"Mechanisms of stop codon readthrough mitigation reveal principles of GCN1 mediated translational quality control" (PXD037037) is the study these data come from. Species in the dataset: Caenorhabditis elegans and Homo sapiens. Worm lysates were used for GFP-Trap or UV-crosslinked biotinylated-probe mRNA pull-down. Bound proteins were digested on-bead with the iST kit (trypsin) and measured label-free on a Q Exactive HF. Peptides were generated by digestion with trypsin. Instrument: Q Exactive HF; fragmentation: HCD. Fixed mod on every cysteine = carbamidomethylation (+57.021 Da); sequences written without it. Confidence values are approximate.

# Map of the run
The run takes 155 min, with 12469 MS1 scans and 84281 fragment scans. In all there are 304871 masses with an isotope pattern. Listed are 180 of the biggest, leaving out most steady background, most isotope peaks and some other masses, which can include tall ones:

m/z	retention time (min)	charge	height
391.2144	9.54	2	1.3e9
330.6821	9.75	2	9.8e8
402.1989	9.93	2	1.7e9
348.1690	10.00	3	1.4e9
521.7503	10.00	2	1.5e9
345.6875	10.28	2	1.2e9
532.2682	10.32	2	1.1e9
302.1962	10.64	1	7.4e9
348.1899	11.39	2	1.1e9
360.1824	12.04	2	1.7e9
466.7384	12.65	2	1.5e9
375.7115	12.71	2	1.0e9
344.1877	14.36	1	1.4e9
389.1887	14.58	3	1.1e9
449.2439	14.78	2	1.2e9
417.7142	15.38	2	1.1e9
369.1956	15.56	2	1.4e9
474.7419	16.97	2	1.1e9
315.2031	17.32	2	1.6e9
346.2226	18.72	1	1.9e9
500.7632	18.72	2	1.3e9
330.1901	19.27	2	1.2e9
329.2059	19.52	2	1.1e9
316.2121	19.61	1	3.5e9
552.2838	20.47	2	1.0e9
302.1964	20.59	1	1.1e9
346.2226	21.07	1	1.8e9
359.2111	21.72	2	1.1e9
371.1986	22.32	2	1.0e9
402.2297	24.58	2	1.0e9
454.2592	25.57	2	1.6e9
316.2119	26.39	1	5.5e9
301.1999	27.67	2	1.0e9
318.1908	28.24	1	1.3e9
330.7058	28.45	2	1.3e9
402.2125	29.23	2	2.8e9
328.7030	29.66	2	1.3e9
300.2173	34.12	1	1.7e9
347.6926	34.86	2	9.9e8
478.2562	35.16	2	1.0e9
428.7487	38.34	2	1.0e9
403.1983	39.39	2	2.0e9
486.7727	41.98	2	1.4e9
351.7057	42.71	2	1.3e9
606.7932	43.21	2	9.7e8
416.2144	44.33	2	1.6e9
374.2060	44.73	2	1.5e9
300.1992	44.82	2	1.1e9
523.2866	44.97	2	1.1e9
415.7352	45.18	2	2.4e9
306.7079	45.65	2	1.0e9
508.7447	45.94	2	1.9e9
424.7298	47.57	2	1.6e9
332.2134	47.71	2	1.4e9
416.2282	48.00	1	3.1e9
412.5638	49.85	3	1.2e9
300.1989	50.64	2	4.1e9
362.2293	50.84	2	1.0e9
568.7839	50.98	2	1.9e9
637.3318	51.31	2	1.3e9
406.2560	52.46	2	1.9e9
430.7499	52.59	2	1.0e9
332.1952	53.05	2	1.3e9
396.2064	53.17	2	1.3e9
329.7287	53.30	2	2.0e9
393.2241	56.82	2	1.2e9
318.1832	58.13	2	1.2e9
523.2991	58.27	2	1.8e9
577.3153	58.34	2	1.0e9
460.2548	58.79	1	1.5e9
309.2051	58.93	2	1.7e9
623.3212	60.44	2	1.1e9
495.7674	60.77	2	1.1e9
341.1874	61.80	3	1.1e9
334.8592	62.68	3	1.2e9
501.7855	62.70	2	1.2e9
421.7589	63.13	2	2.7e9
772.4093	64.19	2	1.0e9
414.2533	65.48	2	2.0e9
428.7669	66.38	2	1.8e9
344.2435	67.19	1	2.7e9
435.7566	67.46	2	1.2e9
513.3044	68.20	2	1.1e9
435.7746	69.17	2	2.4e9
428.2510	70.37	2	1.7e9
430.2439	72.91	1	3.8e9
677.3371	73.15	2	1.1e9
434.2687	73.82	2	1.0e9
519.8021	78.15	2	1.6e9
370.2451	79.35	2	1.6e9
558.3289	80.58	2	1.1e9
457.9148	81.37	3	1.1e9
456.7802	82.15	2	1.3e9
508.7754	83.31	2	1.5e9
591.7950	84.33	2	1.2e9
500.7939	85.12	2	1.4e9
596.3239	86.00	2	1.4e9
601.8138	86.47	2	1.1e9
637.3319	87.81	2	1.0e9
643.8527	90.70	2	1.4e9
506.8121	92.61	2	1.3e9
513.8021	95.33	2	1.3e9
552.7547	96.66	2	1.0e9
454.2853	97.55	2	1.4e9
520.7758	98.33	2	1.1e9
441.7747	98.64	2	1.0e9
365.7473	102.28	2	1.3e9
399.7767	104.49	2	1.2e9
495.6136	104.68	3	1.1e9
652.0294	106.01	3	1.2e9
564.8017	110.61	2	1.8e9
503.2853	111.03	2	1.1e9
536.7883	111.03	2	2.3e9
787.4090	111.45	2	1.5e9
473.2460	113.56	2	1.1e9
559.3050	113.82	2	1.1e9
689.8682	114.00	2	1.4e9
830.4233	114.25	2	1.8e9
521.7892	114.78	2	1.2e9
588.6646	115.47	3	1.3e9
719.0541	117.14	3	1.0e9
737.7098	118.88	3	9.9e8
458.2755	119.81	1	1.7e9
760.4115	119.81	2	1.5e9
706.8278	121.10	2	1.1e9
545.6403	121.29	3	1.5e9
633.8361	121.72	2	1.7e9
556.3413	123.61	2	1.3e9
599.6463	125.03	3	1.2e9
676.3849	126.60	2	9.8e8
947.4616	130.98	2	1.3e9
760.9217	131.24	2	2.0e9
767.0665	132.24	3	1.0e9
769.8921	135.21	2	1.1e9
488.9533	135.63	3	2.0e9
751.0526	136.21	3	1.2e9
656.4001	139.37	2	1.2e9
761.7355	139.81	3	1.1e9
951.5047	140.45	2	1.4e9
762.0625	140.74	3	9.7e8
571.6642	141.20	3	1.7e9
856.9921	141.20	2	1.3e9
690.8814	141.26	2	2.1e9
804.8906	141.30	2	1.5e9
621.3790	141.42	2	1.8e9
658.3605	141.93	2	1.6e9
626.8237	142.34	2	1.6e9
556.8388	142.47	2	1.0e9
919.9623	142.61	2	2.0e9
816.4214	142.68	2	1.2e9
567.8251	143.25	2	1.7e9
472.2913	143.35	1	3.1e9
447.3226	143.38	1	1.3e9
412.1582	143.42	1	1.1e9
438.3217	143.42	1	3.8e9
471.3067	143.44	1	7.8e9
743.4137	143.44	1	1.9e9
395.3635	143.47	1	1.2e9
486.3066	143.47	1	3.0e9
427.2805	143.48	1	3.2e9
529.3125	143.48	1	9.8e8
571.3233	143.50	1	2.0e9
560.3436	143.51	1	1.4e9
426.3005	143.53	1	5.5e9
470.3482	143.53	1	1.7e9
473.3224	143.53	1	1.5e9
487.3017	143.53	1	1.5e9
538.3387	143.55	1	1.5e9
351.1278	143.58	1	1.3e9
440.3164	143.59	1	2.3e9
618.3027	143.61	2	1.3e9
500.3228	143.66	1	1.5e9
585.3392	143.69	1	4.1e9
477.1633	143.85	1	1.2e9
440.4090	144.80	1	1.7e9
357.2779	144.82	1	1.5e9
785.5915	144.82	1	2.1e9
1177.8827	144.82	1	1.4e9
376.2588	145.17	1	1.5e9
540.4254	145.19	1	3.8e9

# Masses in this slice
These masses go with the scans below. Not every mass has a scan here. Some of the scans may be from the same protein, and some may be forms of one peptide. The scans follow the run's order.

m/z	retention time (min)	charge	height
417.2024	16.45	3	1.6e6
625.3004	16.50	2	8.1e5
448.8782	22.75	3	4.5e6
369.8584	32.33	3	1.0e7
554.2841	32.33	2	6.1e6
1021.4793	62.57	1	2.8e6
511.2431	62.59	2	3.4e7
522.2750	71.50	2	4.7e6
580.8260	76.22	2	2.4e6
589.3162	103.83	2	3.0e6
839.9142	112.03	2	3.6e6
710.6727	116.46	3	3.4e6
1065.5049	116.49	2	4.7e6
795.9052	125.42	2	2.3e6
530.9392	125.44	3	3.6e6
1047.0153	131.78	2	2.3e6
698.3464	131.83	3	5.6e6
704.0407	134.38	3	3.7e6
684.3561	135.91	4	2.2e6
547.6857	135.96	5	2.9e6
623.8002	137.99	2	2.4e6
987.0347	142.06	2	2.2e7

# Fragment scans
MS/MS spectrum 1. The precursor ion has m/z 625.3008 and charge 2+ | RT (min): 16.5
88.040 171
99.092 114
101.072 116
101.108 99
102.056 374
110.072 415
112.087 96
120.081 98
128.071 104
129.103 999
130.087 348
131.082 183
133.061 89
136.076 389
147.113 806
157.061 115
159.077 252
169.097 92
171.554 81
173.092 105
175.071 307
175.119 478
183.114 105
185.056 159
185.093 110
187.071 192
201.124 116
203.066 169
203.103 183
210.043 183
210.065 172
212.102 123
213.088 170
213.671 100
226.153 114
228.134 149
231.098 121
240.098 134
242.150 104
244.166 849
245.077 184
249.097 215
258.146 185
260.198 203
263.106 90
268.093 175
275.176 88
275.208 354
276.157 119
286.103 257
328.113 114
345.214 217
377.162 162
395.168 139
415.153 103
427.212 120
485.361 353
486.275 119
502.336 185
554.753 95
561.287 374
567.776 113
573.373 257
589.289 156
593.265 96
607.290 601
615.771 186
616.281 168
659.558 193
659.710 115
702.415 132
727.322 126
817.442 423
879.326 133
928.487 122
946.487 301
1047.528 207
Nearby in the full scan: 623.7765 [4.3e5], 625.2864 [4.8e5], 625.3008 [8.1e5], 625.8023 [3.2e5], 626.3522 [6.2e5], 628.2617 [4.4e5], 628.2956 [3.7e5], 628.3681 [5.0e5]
Suggested sequence: DSTEDEAAGVKK (99%)
Peak assignments:
mz,ion
129.103,y(1)-H2O
147.113,y(1)
817.442,y(8)
102.056,imm(E)
275.208,y(2)
130.087,y(1)-NH3
175.071,a(2)
946.487,y(9)
286.103,b(3)-H2O
573.373,y(6)
1047.528,y(10)
502.336,y(5)
88.040,a(1)
203.066,b(2)
185.056,b(2)-H2O
228.134,internal AGV
702.415,y(7)
101.108,imm(K)

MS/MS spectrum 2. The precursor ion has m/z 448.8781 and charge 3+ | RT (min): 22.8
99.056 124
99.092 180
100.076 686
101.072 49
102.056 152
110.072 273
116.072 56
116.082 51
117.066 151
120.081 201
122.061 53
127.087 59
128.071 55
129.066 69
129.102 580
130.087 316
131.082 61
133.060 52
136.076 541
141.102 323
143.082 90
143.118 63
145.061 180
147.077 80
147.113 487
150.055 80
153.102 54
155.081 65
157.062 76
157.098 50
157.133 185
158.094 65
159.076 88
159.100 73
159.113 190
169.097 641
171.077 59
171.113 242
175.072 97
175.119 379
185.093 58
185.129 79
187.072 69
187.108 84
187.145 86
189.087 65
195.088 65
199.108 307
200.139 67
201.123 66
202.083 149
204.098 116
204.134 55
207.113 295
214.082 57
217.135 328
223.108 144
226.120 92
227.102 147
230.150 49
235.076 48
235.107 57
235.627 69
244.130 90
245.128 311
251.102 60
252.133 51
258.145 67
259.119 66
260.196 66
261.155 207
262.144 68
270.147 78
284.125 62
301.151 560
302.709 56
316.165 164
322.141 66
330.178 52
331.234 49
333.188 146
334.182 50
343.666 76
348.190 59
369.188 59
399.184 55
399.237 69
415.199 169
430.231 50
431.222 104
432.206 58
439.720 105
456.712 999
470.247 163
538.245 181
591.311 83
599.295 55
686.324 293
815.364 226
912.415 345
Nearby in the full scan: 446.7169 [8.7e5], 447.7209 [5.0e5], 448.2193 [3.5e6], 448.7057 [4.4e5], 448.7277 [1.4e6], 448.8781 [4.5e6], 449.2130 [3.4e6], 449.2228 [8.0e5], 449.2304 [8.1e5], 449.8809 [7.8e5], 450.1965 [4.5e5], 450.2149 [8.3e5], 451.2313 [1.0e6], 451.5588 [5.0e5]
Suggested sequence: TPAYPESEHSAR (99%)
Peak assignments:
mz,ion
456.712,y(8)++
136.076,imm(Y)
175.119,y(1)
912.415,y(8)
199.108,b(2)
686.324,y(6)
110.072,imm(H)
171.113,a(2)
815.364,y(7)
538.245,y(9)++
415.199,b(4)-H2O
316.165,y(3)-NH3
470.247,y(4)
102.056,imm(E)
333.188,y(3)
270.147,b(3)
343.666,y(6)++
235.627,y(4)++
158.094,y(1)-NH3
399.184,y(7)-H2O++
599.295,y(5)
252.133,b(3)-H2O

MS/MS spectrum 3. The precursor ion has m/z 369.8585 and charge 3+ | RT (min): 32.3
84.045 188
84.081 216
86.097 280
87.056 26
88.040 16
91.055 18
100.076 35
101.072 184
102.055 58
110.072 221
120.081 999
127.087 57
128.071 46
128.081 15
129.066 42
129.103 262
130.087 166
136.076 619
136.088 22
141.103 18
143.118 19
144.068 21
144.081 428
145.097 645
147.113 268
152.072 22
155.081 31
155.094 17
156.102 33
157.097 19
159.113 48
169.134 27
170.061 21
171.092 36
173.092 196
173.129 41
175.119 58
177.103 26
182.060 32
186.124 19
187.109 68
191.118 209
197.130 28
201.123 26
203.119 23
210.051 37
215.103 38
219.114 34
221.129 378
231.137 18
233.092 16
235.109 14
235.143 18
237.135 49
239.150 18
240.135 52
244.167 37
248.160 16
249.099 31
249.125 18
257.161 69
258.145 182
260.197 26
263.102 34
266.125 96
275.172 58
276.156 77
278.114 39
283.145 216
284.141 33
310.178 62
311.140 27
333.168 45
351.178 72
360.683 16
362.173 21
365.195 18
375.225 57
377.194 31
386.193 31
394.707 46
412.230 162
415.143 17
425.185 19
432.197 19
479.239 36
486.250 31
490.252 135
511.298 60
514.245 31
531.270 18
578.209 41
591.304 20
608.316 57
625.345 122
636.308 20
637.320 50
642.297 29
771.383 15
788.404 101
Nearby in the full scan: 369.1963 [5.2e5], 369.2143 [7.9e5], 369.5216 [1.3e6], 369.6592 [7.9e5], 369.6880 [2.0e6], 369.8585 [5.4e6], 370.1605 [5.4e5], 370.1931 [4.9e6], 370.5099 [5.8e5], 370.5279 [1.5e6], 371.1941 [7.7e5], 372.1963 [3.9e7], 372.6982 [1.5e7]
Suggested sequence: TAFYNVHQK (99%)
Peak assignments:
mz,ion
120.081,imm(F)
145.097,a(2)
136.076,imm(Y)
147.113,y(1)
129.103,y(1)-H2O
110.072,imm(H)
84.081,imm(K-NH3)
283.145,internal FY-CO
191.118,internal AF-CO
173.092,b(2)
84.045,imm(Q-NH3)
101.072,imm(Q)
258.145,y(2)-NH3
130.087,y(1)-NH3
412.230,y(3)
625.345,y(5)
788.404,y(6)
266.125,internal HQ
351.178,internal NVH
257.161,y(2)-H2O
511.298,y(4)
275.172,y(2)
608.316,y(5)-NH3
237.135,internal VH
394.707,y(6)++
278.114,internal YN
479.239,internal NVHQ
219.114,internal AF
386.193,y(6)-NH3++
155.081,b(2)-H2O
514.245,internal YNVH
311.140,internal FY
87.056,imm(N)
425.185,internal FYN
365.195,internal VHQ
771.383,y(6)-NH3

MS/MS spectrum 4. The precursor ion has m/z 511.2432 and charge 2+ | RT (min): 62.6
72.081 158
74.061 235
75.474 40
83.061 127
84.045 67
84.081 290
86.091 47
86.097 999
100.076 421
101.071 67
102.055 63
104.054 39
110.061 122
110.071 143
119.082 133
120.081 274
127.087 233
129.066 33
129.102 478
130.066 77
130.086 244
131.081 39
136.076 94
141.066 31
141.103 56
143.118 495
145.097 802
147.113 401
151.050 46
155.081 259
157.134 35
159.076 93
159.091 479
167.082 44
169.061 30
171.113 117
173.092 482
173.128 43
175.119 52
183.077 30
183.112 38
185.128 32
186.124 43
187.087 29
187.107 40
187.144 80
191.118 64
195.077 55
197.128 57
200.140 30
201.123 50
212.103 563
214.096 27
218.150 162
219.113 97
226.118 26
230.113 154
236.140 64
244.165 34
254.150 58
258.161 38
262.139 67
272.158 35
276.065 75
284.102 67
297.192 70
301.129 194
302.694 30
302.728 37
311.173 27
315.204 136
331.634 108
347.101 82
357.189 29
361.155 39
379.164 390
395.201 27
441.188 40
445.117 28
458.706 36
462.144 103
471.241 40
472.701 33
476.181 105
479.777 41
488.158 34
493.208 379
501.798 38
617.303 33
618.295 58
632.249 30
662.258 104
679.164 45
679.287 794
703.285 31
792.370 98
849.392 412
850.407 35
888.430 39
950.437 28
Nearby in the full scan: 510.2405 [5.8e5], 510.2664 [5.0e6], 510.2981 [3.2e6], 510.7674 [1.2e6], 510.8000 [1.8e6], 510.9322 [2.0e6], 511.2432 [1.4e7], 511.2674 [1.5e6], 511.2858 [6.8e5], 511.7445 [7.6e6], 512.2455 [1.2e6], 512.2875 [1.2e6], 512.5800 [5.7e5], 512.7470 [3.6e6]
Suggested sequence: ATGIWN[+0.9840]CAK (95%)
Peak assignments:
mz,ion
86.097,imm(L/I)
145.097,a(2)
679.287,y(5)
212.103,b(3)-H2O
143.118,internal GI-CO
173.092,b(2)
159.091,imm(W)
129.102,y(1)-H2O
849.392,y(7)
147.113,y(1)
493.208,y(4)
84.081,imm(K-NH3)
155.081,b(2)-H2O
130.086,y(1)-NH3
74.061,imm(T)
218.150,y(2)
230.113,b(3)
171.113,internal GI
331.634,y(5)-NH3++
476.181,y(4)-NH3
662.258,y(5)-NH3
462.144,internal WN[+0.9840]C
792.370,y(6)
159.076,internal TG
347.101,internal N[+0.9840]CA
276.065,internal N[+0.9840]C
254.150,internal TGI-H2O
201.123,y(2)-NH3
131.081,internal TG-CO
361.155,y(3)-NH3
272.158,internal TGI
141.066,internal TG-H2O
200.140,y(2)-H2O
357.189,internal GIW
950.437,y(8)

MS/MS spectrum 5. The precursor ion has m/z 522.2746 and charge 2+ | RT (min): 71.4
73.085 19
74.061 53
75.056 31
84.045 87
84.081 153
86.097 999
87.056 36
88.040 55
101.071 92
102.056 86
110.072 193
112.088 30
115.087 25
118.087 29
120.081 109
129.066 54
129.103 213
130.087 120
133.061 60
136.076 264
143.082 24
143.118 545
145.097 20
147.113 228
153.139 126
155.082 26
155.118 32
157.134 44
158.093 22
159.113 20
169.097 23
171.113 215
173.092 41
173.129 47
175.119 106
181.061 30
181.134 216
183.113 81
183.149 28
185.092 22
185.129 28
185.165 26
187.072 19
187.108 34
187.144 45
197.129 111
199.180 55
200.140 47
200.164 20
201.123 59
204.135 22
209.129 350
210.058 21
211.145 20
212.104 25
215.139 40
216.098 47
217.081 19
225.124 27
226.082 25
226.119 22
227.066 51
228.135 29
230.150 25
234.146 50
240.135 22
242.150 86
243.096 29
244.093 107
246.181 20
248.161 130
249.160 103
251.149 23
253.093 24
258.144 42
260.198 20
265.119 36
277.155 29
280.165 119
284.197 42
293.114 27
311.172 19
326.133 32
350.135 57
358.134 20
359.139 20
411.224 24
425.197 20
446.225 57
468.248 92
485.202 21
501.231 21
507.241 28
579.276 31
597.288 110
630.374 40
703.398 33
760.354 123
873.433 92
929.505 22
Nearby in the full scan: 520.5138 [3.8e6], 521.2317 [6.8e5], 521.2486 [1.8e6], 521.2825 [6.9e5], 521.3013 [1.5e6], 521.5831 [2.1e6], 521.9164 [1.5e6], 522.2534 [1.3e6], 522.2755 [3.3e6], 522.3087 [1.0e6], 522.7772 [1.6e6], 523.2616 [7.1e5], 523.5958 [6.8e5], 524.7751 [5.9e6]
Suggested sequence: GILYEGYTK (99%)
Peak assignments:
mz,ion
86.097,imm(L/I)
143.118,a(2)
136.076,imm(Y)
147.113,y(1)
171.113,b(2)
129.103,y(1)-H2O
84.081,imm(K-NH3)
248.161,y(2)
760.354,y(6)
130.087,y(1)-NH3
597.288,y(5)
249.160,internal LY-CO
468.248,y(4)
873.433,y(7)
84.045,imm(E-H2O)
102.056,imm(E)
350.135,internal YEG
74.061,imm(T)
284.197,b(3)
265.119,internal YT
579.276,y(5)-H2O
277.155,internal LY
293.114,internal YE
230.150,y(2)-H2O
411.224,y(3)
187.072,internal EG

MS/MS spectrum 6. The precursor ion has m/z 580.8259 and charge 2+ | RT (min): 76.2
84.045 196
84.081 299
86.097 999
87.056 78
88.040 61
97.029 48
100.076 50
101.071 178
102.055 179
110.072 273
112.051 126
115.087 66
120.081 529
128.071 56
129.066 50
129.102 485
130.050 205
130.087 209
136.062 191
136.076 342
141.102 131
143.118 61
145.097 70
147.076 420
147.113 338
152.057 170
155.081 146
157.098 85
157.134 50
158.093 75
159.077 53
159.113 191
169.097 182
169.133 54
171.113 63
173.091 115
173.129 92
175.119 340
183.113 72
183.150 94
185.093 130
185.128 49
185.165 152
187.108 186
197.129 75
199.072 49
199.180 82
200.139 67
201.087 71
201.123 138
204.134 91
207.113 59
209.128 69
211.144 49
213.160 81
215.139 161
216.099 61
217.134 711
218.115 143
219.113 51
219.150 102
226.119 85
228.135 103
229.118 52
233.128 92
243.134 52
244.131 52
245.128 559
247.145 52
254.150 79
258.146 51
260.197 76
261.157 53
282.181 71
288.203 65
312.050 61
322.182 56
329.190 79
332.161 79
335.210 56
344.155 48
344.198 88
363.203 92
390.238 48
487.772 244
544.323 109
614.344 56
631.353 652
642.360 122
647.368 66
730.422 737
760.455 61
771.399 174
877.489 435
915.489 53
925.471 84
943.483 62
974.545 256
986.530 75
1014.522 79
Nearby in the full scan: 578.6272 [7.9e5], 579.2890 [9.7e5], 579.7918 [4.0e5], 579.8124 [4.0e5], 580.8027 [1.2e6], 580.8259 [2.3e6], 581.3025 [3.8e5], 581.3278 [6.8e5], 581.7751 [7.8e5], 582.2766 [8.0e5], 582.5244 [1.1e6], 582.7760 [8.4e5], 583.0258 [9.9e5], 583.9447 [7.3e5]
Suggested sequence: VSPFVSQQIR (99%)
Peak assignments:
mz,ion
86.097,imm(L/I)
730.422,y(6)
631.353,y(5)
120.081,imm(F)
877.489,y(7)
175.119,y(1)
974.545,y(8)
487.772,y(8)++
84.045,imm(Q-NH3)
159.113,a(2)
187.108,b(2)
169.097,b(2)-H2O
101.071,imm(Q)
544.323,y(4)
344.198,internal PFV
332.161,internal SPF
986.530,b(9)
158.093,y(1)-NH3
288.203,y(2)
344.155,internal SQQ

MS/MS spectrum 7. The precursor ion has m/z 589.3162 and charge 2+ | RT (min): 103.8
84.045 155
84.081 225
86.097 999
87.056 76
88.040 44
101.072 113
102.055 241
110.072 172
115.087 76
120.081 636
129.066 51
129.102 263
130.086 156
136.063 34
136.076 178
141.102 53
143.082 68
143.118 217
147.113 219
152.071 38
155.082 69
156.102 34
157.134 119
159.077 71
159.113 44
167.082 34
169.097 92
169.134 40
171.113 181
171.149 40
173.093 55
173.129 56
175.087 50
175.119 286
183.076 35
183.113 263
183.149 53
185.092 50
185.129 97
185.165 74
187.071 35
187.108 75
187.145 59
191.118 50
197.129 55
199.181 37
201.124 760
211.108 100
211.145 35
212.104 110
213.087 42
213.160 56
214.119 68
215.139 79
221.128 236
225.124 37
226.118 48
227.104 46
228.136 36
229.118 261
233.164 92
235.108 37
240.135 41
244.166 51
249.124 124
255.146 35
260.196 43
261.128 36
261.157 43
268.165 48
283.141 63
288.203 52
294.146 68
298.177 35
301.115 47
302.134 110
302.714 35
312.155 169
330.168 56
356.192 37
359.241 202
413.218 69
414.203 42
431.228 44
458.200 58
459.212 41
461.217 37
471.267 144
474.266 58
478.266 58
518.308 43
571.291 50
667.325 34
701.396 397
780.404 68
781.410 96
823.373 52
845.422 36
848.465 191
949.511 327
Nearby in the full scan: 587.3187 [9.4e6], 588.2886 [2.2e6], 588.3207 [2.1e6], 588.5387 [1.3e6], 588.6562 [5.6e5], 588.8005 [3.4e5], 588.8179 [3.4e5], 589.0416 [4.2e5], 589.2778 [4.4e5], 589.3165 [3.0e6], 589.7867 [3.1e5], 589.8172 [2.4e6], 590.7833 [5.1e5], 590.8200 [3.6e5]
Suggested sequence: EVTFINDAIR (99%)
Peak assignments:
mz,ion
86.097,imm(L/I)
201.124,a(2)
120.081,imm(F)
701.396,y(6)
949.511,y(8)
175.119,y(1)
229.118,b(2)
102.055,a(1)
221.128,internal TF-CO
359.241,y(3)
848.465,y(7)
312.155,b(3)-H2O
84.045,imm(E-H2O)
249.124,internal TF
157.134,internal AI-CO
211.108,b(2)-H2O
185.129,internal AI
87.056,imm(N)
159.077,internal DA-CO
474.266,y(4)
330.168,b(3)
288.203,y(2)
301.115,internal NDA
88.040,imm(D)
228.136,internal IN
187.071,internal DA

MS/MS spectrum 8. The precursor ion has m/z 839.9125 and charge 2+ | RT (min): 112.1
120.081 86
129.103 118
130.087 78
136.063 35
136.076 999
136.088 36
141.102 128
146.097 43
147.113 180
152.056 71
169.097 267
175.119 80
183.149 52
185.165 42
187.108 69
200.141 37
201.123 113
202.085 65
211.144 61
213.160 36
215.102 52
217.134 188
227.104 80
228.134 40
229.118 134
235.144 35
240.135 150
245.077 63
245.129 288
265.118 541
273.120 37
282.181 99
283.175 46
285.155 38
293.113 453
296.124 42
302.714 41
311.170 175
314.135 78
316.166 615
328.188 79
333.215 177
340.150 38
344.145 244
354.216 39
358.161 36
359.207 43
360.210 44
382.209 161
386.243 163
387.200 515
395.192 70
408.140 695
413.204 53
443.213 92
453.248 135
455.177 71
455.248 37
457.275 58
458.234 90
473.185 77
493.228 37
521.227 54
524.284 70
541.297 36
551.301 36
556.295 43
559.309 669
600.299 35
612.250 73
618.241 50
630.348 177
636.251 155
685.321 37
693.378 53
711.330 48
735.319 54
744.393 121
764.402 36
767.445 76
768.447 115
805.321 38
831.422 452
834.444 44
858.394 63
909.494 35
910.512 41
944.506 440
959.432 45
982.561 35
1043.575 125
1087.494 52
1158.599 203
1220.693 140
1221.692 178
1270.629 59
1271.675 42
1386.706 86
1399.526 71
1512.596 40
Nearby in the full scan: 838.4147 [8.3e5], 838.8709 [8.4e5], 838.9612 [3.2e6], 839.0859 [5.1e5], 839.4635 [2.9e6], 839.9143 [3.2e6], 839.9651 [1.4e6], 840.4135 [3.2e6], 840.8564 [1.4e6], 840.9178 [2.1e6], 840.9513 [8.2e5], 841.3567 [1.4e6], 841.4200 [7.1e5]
Suggested sequence: YEDLDVLSNAPESVK (99%)
Peak assignments:
mz,ion
136.076,imm(Y)
408.140,b(3)
559.309,y(5)
265.118,a(2)
293.113,b(2)
831.422,y(8)
944.506,y(9)
169.097,internal AP
344.145,internal DLD
1158.599,y(11)
147.113,y(1)
630.348,y(6)
333.215,y(3)
636.251,b(5)
229.118,internal DL
141.102,internal AP-CO
1043.575,y(10)
744.393,y(7)
129.103,y(1)-H2O
201.123,internal LS
443.213,internal DLDV
1386.706,y(13)
227.104,internal PE
328.188,internal LDV
130.087,y(1)-NH3
314.135,internal PES
473.185,internal EDLD
187.108,internal SV
245.077,internal ED
735.319,b(6)
521.227,b(4)
413.204,internal PESV
215.102,internal DV
618.241,b(5)-H2O
1271.675,y(12)
185.165,internal VL-CO
296.124,internal PES-H2O
340.150,internal EDL-H2O
493.228,a(4)
273.120,internal SNA
541.297,y(5)-H2O
358.161,internal EDL
213.160,internal VL

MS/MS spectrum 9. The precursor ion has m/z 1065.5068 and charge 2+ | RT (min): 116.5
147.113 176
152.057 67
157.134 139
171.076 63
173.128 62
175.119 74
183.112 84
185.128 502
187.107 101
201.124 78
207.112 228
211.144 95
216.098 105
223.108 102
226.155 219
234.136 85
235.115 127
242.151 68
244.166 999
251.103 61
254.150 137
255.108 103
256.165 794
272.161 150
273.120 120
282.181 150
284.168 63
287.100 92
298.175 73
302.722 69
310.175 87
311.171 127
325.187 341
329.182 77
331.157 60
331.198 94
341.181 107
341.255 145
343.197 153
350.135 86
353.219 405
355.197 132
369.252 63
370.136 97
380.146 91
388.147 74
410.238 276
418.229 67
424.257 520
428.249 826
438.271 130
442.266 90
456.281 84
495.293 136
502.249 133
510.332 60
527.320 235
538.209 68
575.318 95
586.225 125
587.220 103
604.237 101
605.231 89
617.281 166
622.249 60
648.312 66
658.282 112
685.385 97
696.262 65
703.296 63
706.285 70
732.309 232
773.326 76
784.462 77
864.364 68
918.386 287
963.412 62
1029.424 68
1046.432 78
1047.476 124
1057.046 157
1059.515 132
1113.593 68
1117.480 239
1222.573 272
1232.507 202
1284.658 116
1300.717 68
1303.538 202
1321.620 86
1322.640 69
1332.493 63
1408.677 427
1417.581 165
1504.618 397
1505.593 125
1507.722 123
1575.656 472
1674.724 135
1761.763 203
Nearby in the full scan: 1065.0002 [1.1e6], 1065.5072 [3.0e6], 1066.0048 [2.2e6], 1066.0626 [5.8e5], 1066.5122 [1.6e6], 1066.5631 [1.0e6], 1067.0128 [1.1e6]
Suggested sequence: LAALSVASNADAQWDDEEPK (99%)
Peak assignments:
mz,ion
244.166,y(2)
256.165,b(3)
185.128,b(2)
1575.656,y(14)
1504.618,y(13)
918.386,y(7)
1117.480,y(9)
732.309,y(6)
226.155,y(2)-H2O
1761.763,y(16)
1303.538,y(11)
1232.507,y(10)
147.113,y(1)
617.281,y(5)
1417.581,y(12)
343.197,internal AALS
272.161,internal ALS
341.255,a(4)
157.134,a(2)
254.150,internal ALS-H2O
1674.724,y(15)
502.249,y(4)
355.197,y(3)-H2O
438.271,b(5)-H2O
273.120,internal ASN
255.108,internal ASN-H2O
456.281,b(5)
1046.432,y(8)
388.147,internal SNAD
1029.424,y(8)-NH3
369.252,b(4)

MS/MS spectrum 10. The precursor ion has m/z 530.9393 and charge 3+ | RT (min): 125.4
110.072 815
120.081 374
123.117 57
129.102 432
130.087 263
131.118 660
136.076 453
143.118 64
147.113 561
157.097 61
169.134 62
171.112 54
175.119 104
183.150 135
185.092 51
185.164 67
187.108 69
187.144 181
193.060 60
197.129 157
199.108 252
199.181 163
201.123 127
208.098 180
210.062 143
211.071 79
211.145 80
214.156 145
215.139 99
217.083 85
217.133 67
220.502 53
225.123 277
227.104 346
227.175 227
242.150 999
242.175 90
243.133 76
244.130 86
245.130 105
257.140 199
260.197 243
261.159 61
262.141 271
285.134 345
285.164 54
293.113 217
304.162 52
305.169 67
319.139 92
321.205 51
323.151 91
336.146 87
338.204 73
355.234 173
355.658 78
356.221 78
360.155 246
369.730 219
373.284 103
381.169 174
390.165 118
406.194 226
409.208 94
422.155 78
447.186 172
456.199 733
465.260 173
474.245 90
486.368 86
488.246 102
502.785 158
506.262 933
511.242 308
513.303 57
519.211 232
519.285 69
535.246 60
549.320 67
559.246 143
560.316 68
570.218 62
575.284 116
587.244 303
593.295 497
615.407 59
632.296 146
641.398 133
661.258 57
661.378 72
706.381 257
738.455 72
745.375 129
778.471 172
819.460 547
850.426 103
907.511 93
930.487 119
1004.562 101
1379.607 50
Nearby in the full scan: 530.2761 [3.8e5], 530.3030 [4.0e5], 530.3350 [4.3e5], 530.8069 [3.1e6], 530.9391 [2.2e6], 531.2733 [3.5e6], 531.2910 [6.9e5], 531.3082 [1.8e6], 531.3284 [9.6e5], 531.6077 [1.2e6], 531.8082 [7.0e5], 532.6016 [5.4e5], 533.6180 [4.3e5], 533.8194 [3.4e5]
Suggested sequence: HFNGMPEYELLIK (99%)
Peak assignments:
mz,ion
110.072,imm(H)
456.199,b(4)
147.113,y(1)
136.076,imm(Y)
129.102,y(1)-H2O
120.081,imm(F)
285.134,b(2)
587.244,b(5)
130.087,y(1)-NH3
260.197,y(2)
519.211,internal PEYE
406.194,internal YEL
257.140,a(2)
187.144,y(3)++
381.169,b(3)-H2O
778.471,y(6)
502.785,y(8)++
632.296,internal PEYEL
559.246,a(5)
745.375,internal PEYELL
390.165,internal PEY
373.284,y(3)
1004.562,y(8)
907.511,y(7)
319.139,internal FNG
486.368,y(4)
356.221,internal ELL
422.155,internal EYE
519.285,internal YELL
570.218,b(5)-NH3
615.407,y(5)

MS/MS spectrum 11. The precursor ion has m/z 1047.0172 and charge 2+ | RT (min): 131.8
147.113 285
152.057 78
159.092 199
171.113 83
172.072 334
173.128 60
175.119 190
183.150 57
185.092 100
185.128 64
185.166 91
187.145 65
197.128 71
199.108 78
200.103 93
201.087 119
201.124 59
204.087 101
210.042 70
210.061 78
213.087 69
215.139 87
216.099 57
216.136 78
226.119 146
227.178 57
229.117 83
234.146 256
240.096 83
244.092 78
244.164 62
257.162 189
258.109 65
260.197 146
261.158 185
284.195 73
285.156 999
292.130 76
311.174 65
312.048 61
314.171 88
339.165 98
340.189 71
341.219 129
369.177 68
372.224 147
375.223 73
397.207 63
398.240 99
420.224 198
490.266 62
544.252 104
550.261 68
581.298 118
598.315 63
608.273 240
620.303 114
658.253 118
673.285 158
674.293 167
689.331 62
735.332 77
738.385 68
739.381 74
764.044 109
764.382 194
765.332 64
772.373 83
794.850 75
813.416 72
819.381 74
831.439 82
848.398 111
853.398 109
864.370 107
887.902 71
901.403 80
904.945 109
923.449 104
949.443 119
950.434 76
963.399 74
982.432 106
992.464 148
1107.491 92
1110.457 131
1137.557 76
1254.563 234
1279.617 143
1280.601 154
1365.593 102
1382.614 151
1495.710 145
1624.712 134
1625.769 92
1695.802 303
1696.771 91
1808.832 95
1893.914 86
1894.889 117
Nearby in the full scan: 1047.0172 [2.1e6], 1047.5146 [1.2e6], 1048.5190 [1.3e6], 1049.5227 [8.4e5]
Suggested sequence: NGLIAELQFDKEDAEWSK (99%)
Peak assignments:
mz,ion
285.156,b(3)
172.072,b(2)
1695.802,y(14)
147.113,y(1)
234.146,y(2)
1254.563,y(10)
159.092,imm(W)
420.224,y(3)
257.162,a(3)
1382.614,y(11)
992.464,y(8)
1495.710,y(12)
581.298,b(6)-NH3
620.303,y(5)
848.398,y(14)++
904.945,y(15)++
864.370,y(7)
1365.593,y(11)-NH3
398.240,b(4)
1107.491,y(9)
314.171,internal IAE
216.136,y(2)-H2O
735.332,y(6)
284.195,internal GLI
598.315,b(6)

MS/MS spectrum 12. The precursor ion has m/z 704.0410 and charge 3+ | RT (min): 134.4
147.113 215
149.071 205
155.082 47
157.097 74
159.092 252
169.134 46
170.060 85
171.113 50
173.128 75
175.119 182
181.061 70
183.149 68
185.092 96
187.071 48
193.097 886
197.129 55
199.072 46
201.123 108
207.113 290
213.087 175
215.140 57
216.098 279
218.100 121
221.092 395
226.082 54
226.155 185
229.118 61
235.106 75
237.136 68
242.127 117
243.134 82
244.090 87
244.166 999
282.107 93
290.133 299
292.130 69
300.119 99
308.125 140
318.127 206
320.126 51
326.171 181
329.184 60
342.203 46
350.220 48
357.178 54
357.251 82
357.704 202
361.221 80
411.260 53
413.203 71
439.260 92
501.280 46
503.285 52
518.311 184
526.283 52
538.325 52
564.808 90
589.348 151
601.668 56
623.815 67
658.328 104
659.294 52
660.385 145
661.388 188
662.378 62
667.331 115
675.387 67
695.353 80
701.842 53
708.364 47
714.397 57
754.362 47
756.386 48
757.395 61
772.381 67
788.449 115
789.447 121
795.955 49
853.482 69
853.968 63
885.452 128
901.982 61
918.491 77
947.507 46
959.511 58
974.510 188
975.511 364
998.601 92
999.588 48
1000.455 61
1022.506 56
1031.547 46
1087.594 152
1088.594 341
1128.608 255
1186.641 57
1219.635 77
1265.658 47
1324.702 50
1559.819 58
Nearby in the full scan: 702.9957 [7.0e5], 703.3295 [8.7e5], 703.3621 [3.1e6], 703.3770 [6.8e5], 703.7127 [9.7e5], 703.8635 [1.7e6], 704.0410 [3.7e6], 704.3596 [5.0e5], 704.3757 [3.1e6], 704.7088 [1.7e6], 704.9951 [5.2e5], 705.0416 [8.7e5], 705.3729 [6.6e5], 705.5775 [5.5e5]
Suggested sequence: GYSPDLIVHPGMTANSIIPK (99%)
Peak assignments:
mz,ion
244.166,y(2)
193.097,a(2)
221.092,b(2)
1128.608,y(11)
147.113,y(1)
226.155,y(2)-H2O
326.171,internal PDL
308.125,b(3)
300.119,internal SPD
282.107,internal SPD-H2O
564.808,y(11)++
357.251,y(3)
413.203,internal SPDL
853.482,y(16)++
675.387,internal PDLIVH
901.982,y(17)++
601.668,y(17)+++
411.260,internal SIIP
538.325,internal PDLIV
795.955,y(15)++
350.220,internal IVH
1265.658,y(12)
342.203,internal DLI
1031.547,y(10)
Looks chimeric with: WMLGEQAAPVFR, charge 2, m/z 702.86; its peaks: y(1) 175.119, b(2) 318.127, y(4) 518.311, y(5) 589.348, y(6) 660.385, y(9) 974.510, y(10) 1087.594

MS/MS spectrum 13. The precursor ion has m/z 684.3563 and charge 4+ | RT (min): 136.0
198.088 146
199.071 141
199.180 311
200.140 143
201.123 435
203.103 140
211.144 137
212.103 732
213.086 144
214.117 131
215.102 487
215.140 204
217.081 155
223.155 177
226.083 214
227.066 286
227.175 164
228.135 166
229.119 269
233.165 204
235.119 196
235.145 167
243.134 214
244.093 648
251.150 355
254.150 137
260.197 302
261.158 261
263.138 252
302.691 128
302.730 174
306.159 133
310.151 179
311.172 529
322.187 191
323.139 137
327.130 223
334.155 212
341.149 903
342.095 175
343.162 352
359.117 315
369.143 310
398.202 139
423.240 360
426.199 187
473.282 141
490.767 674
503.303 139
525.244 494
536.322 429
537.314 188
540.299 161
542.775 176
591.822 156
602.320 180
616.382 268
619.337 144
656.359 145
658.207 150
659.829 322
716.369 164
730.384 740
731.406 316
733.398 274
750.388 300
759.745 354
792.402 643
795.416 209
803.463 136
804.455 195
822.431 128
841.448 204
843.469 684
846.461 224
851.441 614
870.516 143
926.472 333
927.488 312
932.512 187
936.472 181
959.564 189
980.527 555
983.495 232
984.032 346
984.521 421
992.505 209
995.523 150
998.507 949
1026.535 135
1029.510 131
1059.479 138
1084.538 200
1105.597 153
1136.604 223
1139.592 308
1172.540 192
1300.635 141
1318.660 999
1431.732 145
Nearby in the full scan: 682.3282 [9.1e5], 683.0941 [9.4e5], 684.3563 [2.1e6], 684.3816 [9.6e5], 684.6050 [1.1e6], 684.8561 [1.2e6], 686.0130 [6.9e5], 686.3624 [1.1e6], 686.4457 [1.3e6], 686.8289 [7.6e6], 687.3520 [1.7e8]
Suggested sequence: VDQDPNVITAHLIPHTHDDLGWIK (99%)
Peak assignments:
mz,ion
1318.660,y(11)
311.172,internal PNV
215.102,b(2)
759.745,y(20)+++
343.162,b(3)
984.032,y(17)++
659.829,y(11)++
731.406,y(6)
359.117,internal DQD
927.488,y(16)++
260.197,y(2)
616.382,y(5)
983.495,y(8)
327.130,internal DPN
841.448,y(14)++
1084.538,y(9)
322.187,internal AHL
426.199,internal DPNV
936.472,b(17)-NH3++
310.151,internal TAH
542.775,y(9)++
716.369,y(12)++
1431.732,y(12)
656.359,y(17)+++
1300.635,y(11)-H2O
503.303,y(4)

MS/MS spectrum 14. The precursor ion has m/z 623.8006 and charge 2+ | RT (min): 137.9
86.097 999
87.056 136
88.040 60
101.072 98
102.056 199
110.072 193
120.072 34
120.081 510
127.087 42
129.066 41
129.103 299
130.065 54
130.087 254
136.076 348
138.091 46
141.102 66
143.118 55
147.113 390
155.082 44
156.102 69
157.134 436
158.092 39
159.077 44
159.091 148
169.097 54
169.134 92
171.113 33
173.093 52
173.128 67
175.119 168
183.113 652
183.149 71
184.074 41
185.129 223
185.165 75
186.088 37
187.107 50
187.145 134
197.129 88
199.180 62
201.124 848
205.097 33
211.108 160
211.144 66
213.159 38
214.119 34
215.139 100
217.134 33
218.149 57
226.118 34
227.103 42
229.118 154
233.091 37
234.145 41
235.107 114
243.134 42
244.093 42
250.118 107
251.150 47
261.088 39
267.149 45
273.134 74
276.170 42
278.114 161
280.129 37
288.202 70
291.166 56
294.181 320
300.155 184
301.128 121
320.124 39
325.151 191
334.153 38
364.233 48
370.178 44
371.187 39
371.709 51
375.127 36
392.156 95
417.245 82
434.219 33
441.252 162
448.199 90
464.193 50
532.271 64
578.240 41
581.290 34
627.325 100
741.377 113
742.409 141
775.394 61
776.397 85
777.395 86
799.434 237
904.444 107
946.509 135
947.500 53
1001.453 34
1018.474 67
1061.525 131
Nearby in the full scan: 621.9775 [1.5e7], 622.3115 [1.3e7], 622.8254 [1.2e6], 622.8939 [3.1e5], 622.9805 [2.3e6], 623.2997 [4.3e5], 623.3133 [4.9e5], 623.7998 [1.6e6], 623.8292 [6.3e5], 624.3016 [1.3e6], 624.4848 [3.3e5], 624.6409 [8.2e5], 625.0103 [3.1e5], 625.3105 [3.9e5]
Suggested sequence: EVNYNWFFK (99%)
Peak assignments:
mz,ion
201.124,a(2)
120.081,imm(F)
147.113,y(1)
136.076,imm(Y)
294.181,y(2)
129.103,y(1)-H2O
130.087,y(1)-NH3
102.056,a(1)
325.151,b(3)-H2O
441.252,y(3)
211.108,b(2)-H2O
229.118,b(2)
159.091,imm(W)
87.056,imm(N)
741.377,y(5)
904.444,y(6)
627.325,y(4)
392.156,internal NYN
448.199,internal NWF
1018.474,y(7)
464.193,internal YNW
276.170,y(2)-H2O
578.240,internal NYNW
371.187,y(5)++
1001.453,y(7)-NH3

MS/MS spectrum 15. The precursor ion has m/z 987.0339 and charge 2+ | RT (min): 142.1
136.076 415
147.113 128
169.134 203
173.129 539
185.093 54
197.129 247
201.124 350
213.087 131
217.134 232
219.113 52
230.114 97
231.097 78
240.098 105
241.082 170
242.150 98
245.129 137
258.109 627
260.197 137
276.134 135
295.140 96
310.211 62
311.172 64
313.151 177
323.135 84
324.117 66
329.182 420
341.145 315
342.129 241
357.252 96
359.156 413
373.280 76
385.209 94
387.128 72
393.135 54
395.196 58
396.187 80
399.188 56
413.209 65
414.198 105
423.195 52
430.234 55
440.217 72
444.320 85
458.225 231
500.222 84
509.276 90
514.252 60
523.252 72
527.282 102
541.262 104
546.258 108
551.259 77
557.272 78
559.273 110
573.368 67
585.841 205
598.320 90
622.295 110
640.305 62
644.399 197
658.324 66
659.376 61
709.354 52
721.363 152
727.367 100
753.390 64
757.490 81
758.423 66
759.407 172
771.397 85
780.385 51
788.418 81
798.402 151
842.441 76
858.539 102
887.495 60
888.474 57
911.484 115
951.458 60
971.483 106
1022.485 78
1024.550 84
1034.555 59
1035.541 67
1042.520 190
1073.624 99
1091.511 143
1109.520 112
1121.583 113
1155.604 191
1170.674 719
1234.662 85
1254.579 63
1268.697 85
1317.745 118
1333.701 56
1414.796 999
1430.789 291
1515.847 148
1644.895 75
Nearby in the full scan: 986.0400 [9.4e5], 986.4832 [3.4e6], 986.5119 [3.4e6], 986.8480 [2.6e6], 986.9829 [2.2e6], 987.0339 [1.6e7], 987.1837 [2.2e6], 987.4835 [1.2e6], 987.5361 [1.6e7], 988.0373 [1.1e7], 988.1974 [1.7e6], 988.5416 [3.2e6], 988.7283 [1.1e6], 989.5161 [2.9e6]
Suggested sequence: SIQETPFPSQTIAEALIK (99%)
Peak assignments:
mz,ion
1414.796,y(13)
1170.674,y(11)
173.129,a(2)
329.182,b(3)
359.156,internal QET
201.124,b(2)
341.145,internal QET-H2O
458.225,b(4)
585.841,y(11)++
644.399,y(6)
313.151,internal PSQ
1515.847,y(14)
260.197,y(2)
147.113,y(1)
1317.745,y(12)
559.273,b(5)
414.198,internal PSQT
541.262,b(5)-H2O
527.282,internal PSQTI
858.539,y(8)
1073.624,y(10)
295.140,internal PSQ-H2O
385.209,internal IAEA
598.320,internal PSQTIA
444.320,y(4)
757.490,y(7)
557.272,internal PFPSQ
373.280,y(3)
1644.895,y(15)
440.217,b(4)-H2O
573.368,y(5)
658.324,internal PFPSQT
758.423,y(14)++
311.172,b(3)-H2O
659.376,y(12)++
430.234,a(4)

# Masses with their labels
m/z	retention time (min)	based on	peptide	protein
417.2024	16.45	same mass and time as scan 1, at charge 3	DSTEDEAAGVKK	iffb-1
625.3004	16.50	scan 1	DSTEDEAAGVKK	iffb-1
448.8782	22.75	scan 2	TPAYPESEHSAR	spt-5
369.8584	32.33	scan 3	TAFYNVHQK	mrps-15
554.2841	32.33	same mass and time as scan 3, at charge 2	TAFYNVHQK	mrps-15
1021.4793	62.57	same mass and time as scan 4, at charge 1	ATGIWN[+0.9840]CAK	rpl-37A
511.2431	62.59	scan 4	ATGIWN[+0.9840]CAK	rpl-37A
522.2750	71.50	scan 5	GILYEGYTK	C44C10.9
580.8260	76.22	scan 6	VSPFVSQQIR	aman-1
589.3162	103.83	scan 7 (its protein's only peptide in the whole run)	EVTFINDAIR	cwc-15 (rests on one peptide)
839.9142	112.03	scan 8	YEDLDVLSNAPESVK	mrps-15
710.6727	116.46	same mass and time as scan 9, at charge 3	LAALSVASNADAQWDDEEPK	iffb-1
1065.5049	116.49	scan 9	LAALSVASNADAQWDDEEPK	iffb-1
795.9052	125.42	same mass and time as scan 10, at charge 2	HFNGMPEYELLIK	vit-1
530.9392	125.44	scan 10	HFNGMPEYELLIK	vit-1
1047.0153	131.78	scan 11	NGLIAELQFDKEDAEWSK	vit-1
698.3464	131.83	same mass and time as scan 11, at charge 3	NGLIAELQFDKEDAEWSK	vit-1
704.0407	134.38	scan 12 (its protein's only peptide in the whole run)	GYSPDLIVHPGMTANSIIPK	R107.2 (rests on one peptide)
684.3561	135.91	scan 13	VDQDPNVITAHLIPHTHDDLGWIK	aman-1
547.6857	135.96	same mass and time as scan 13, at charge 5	VDQDPNVITAHLIPHTHDDLGWIK	aman-1
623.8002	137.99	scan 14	EVNYNWFFK	fat-2
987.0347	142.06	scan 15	SIQETPFPSQTIAEALIK	vit-1

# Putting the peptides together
- Scans 1 and 9: 2 peptides of Eukaryotic translation initiation factor 5B (iffb-1, G5EGT7). These scans cover residues 24-43 and 310-321 of its 1074 residues.
- Scans 3 and 8: 2 peptides of Small ribosomal subunit protein uS15m (mrps-15, Q9NAP9). These scans cover residues 19-27 and 99-113 of its 330 residues.
- Scans 6 and 13: 2 peptides of Alpha-mannosidase (aman-1, Q20829). These scans cover residues 29-52 and 658-667 of its 955 residues.
- Scans 10, 11 and 15: 3 peptides of Vitellogenin-1 (vit-1, P55155). These scans cover residues 117-134, 427-444 and 1193-1205 of its 1616 residues.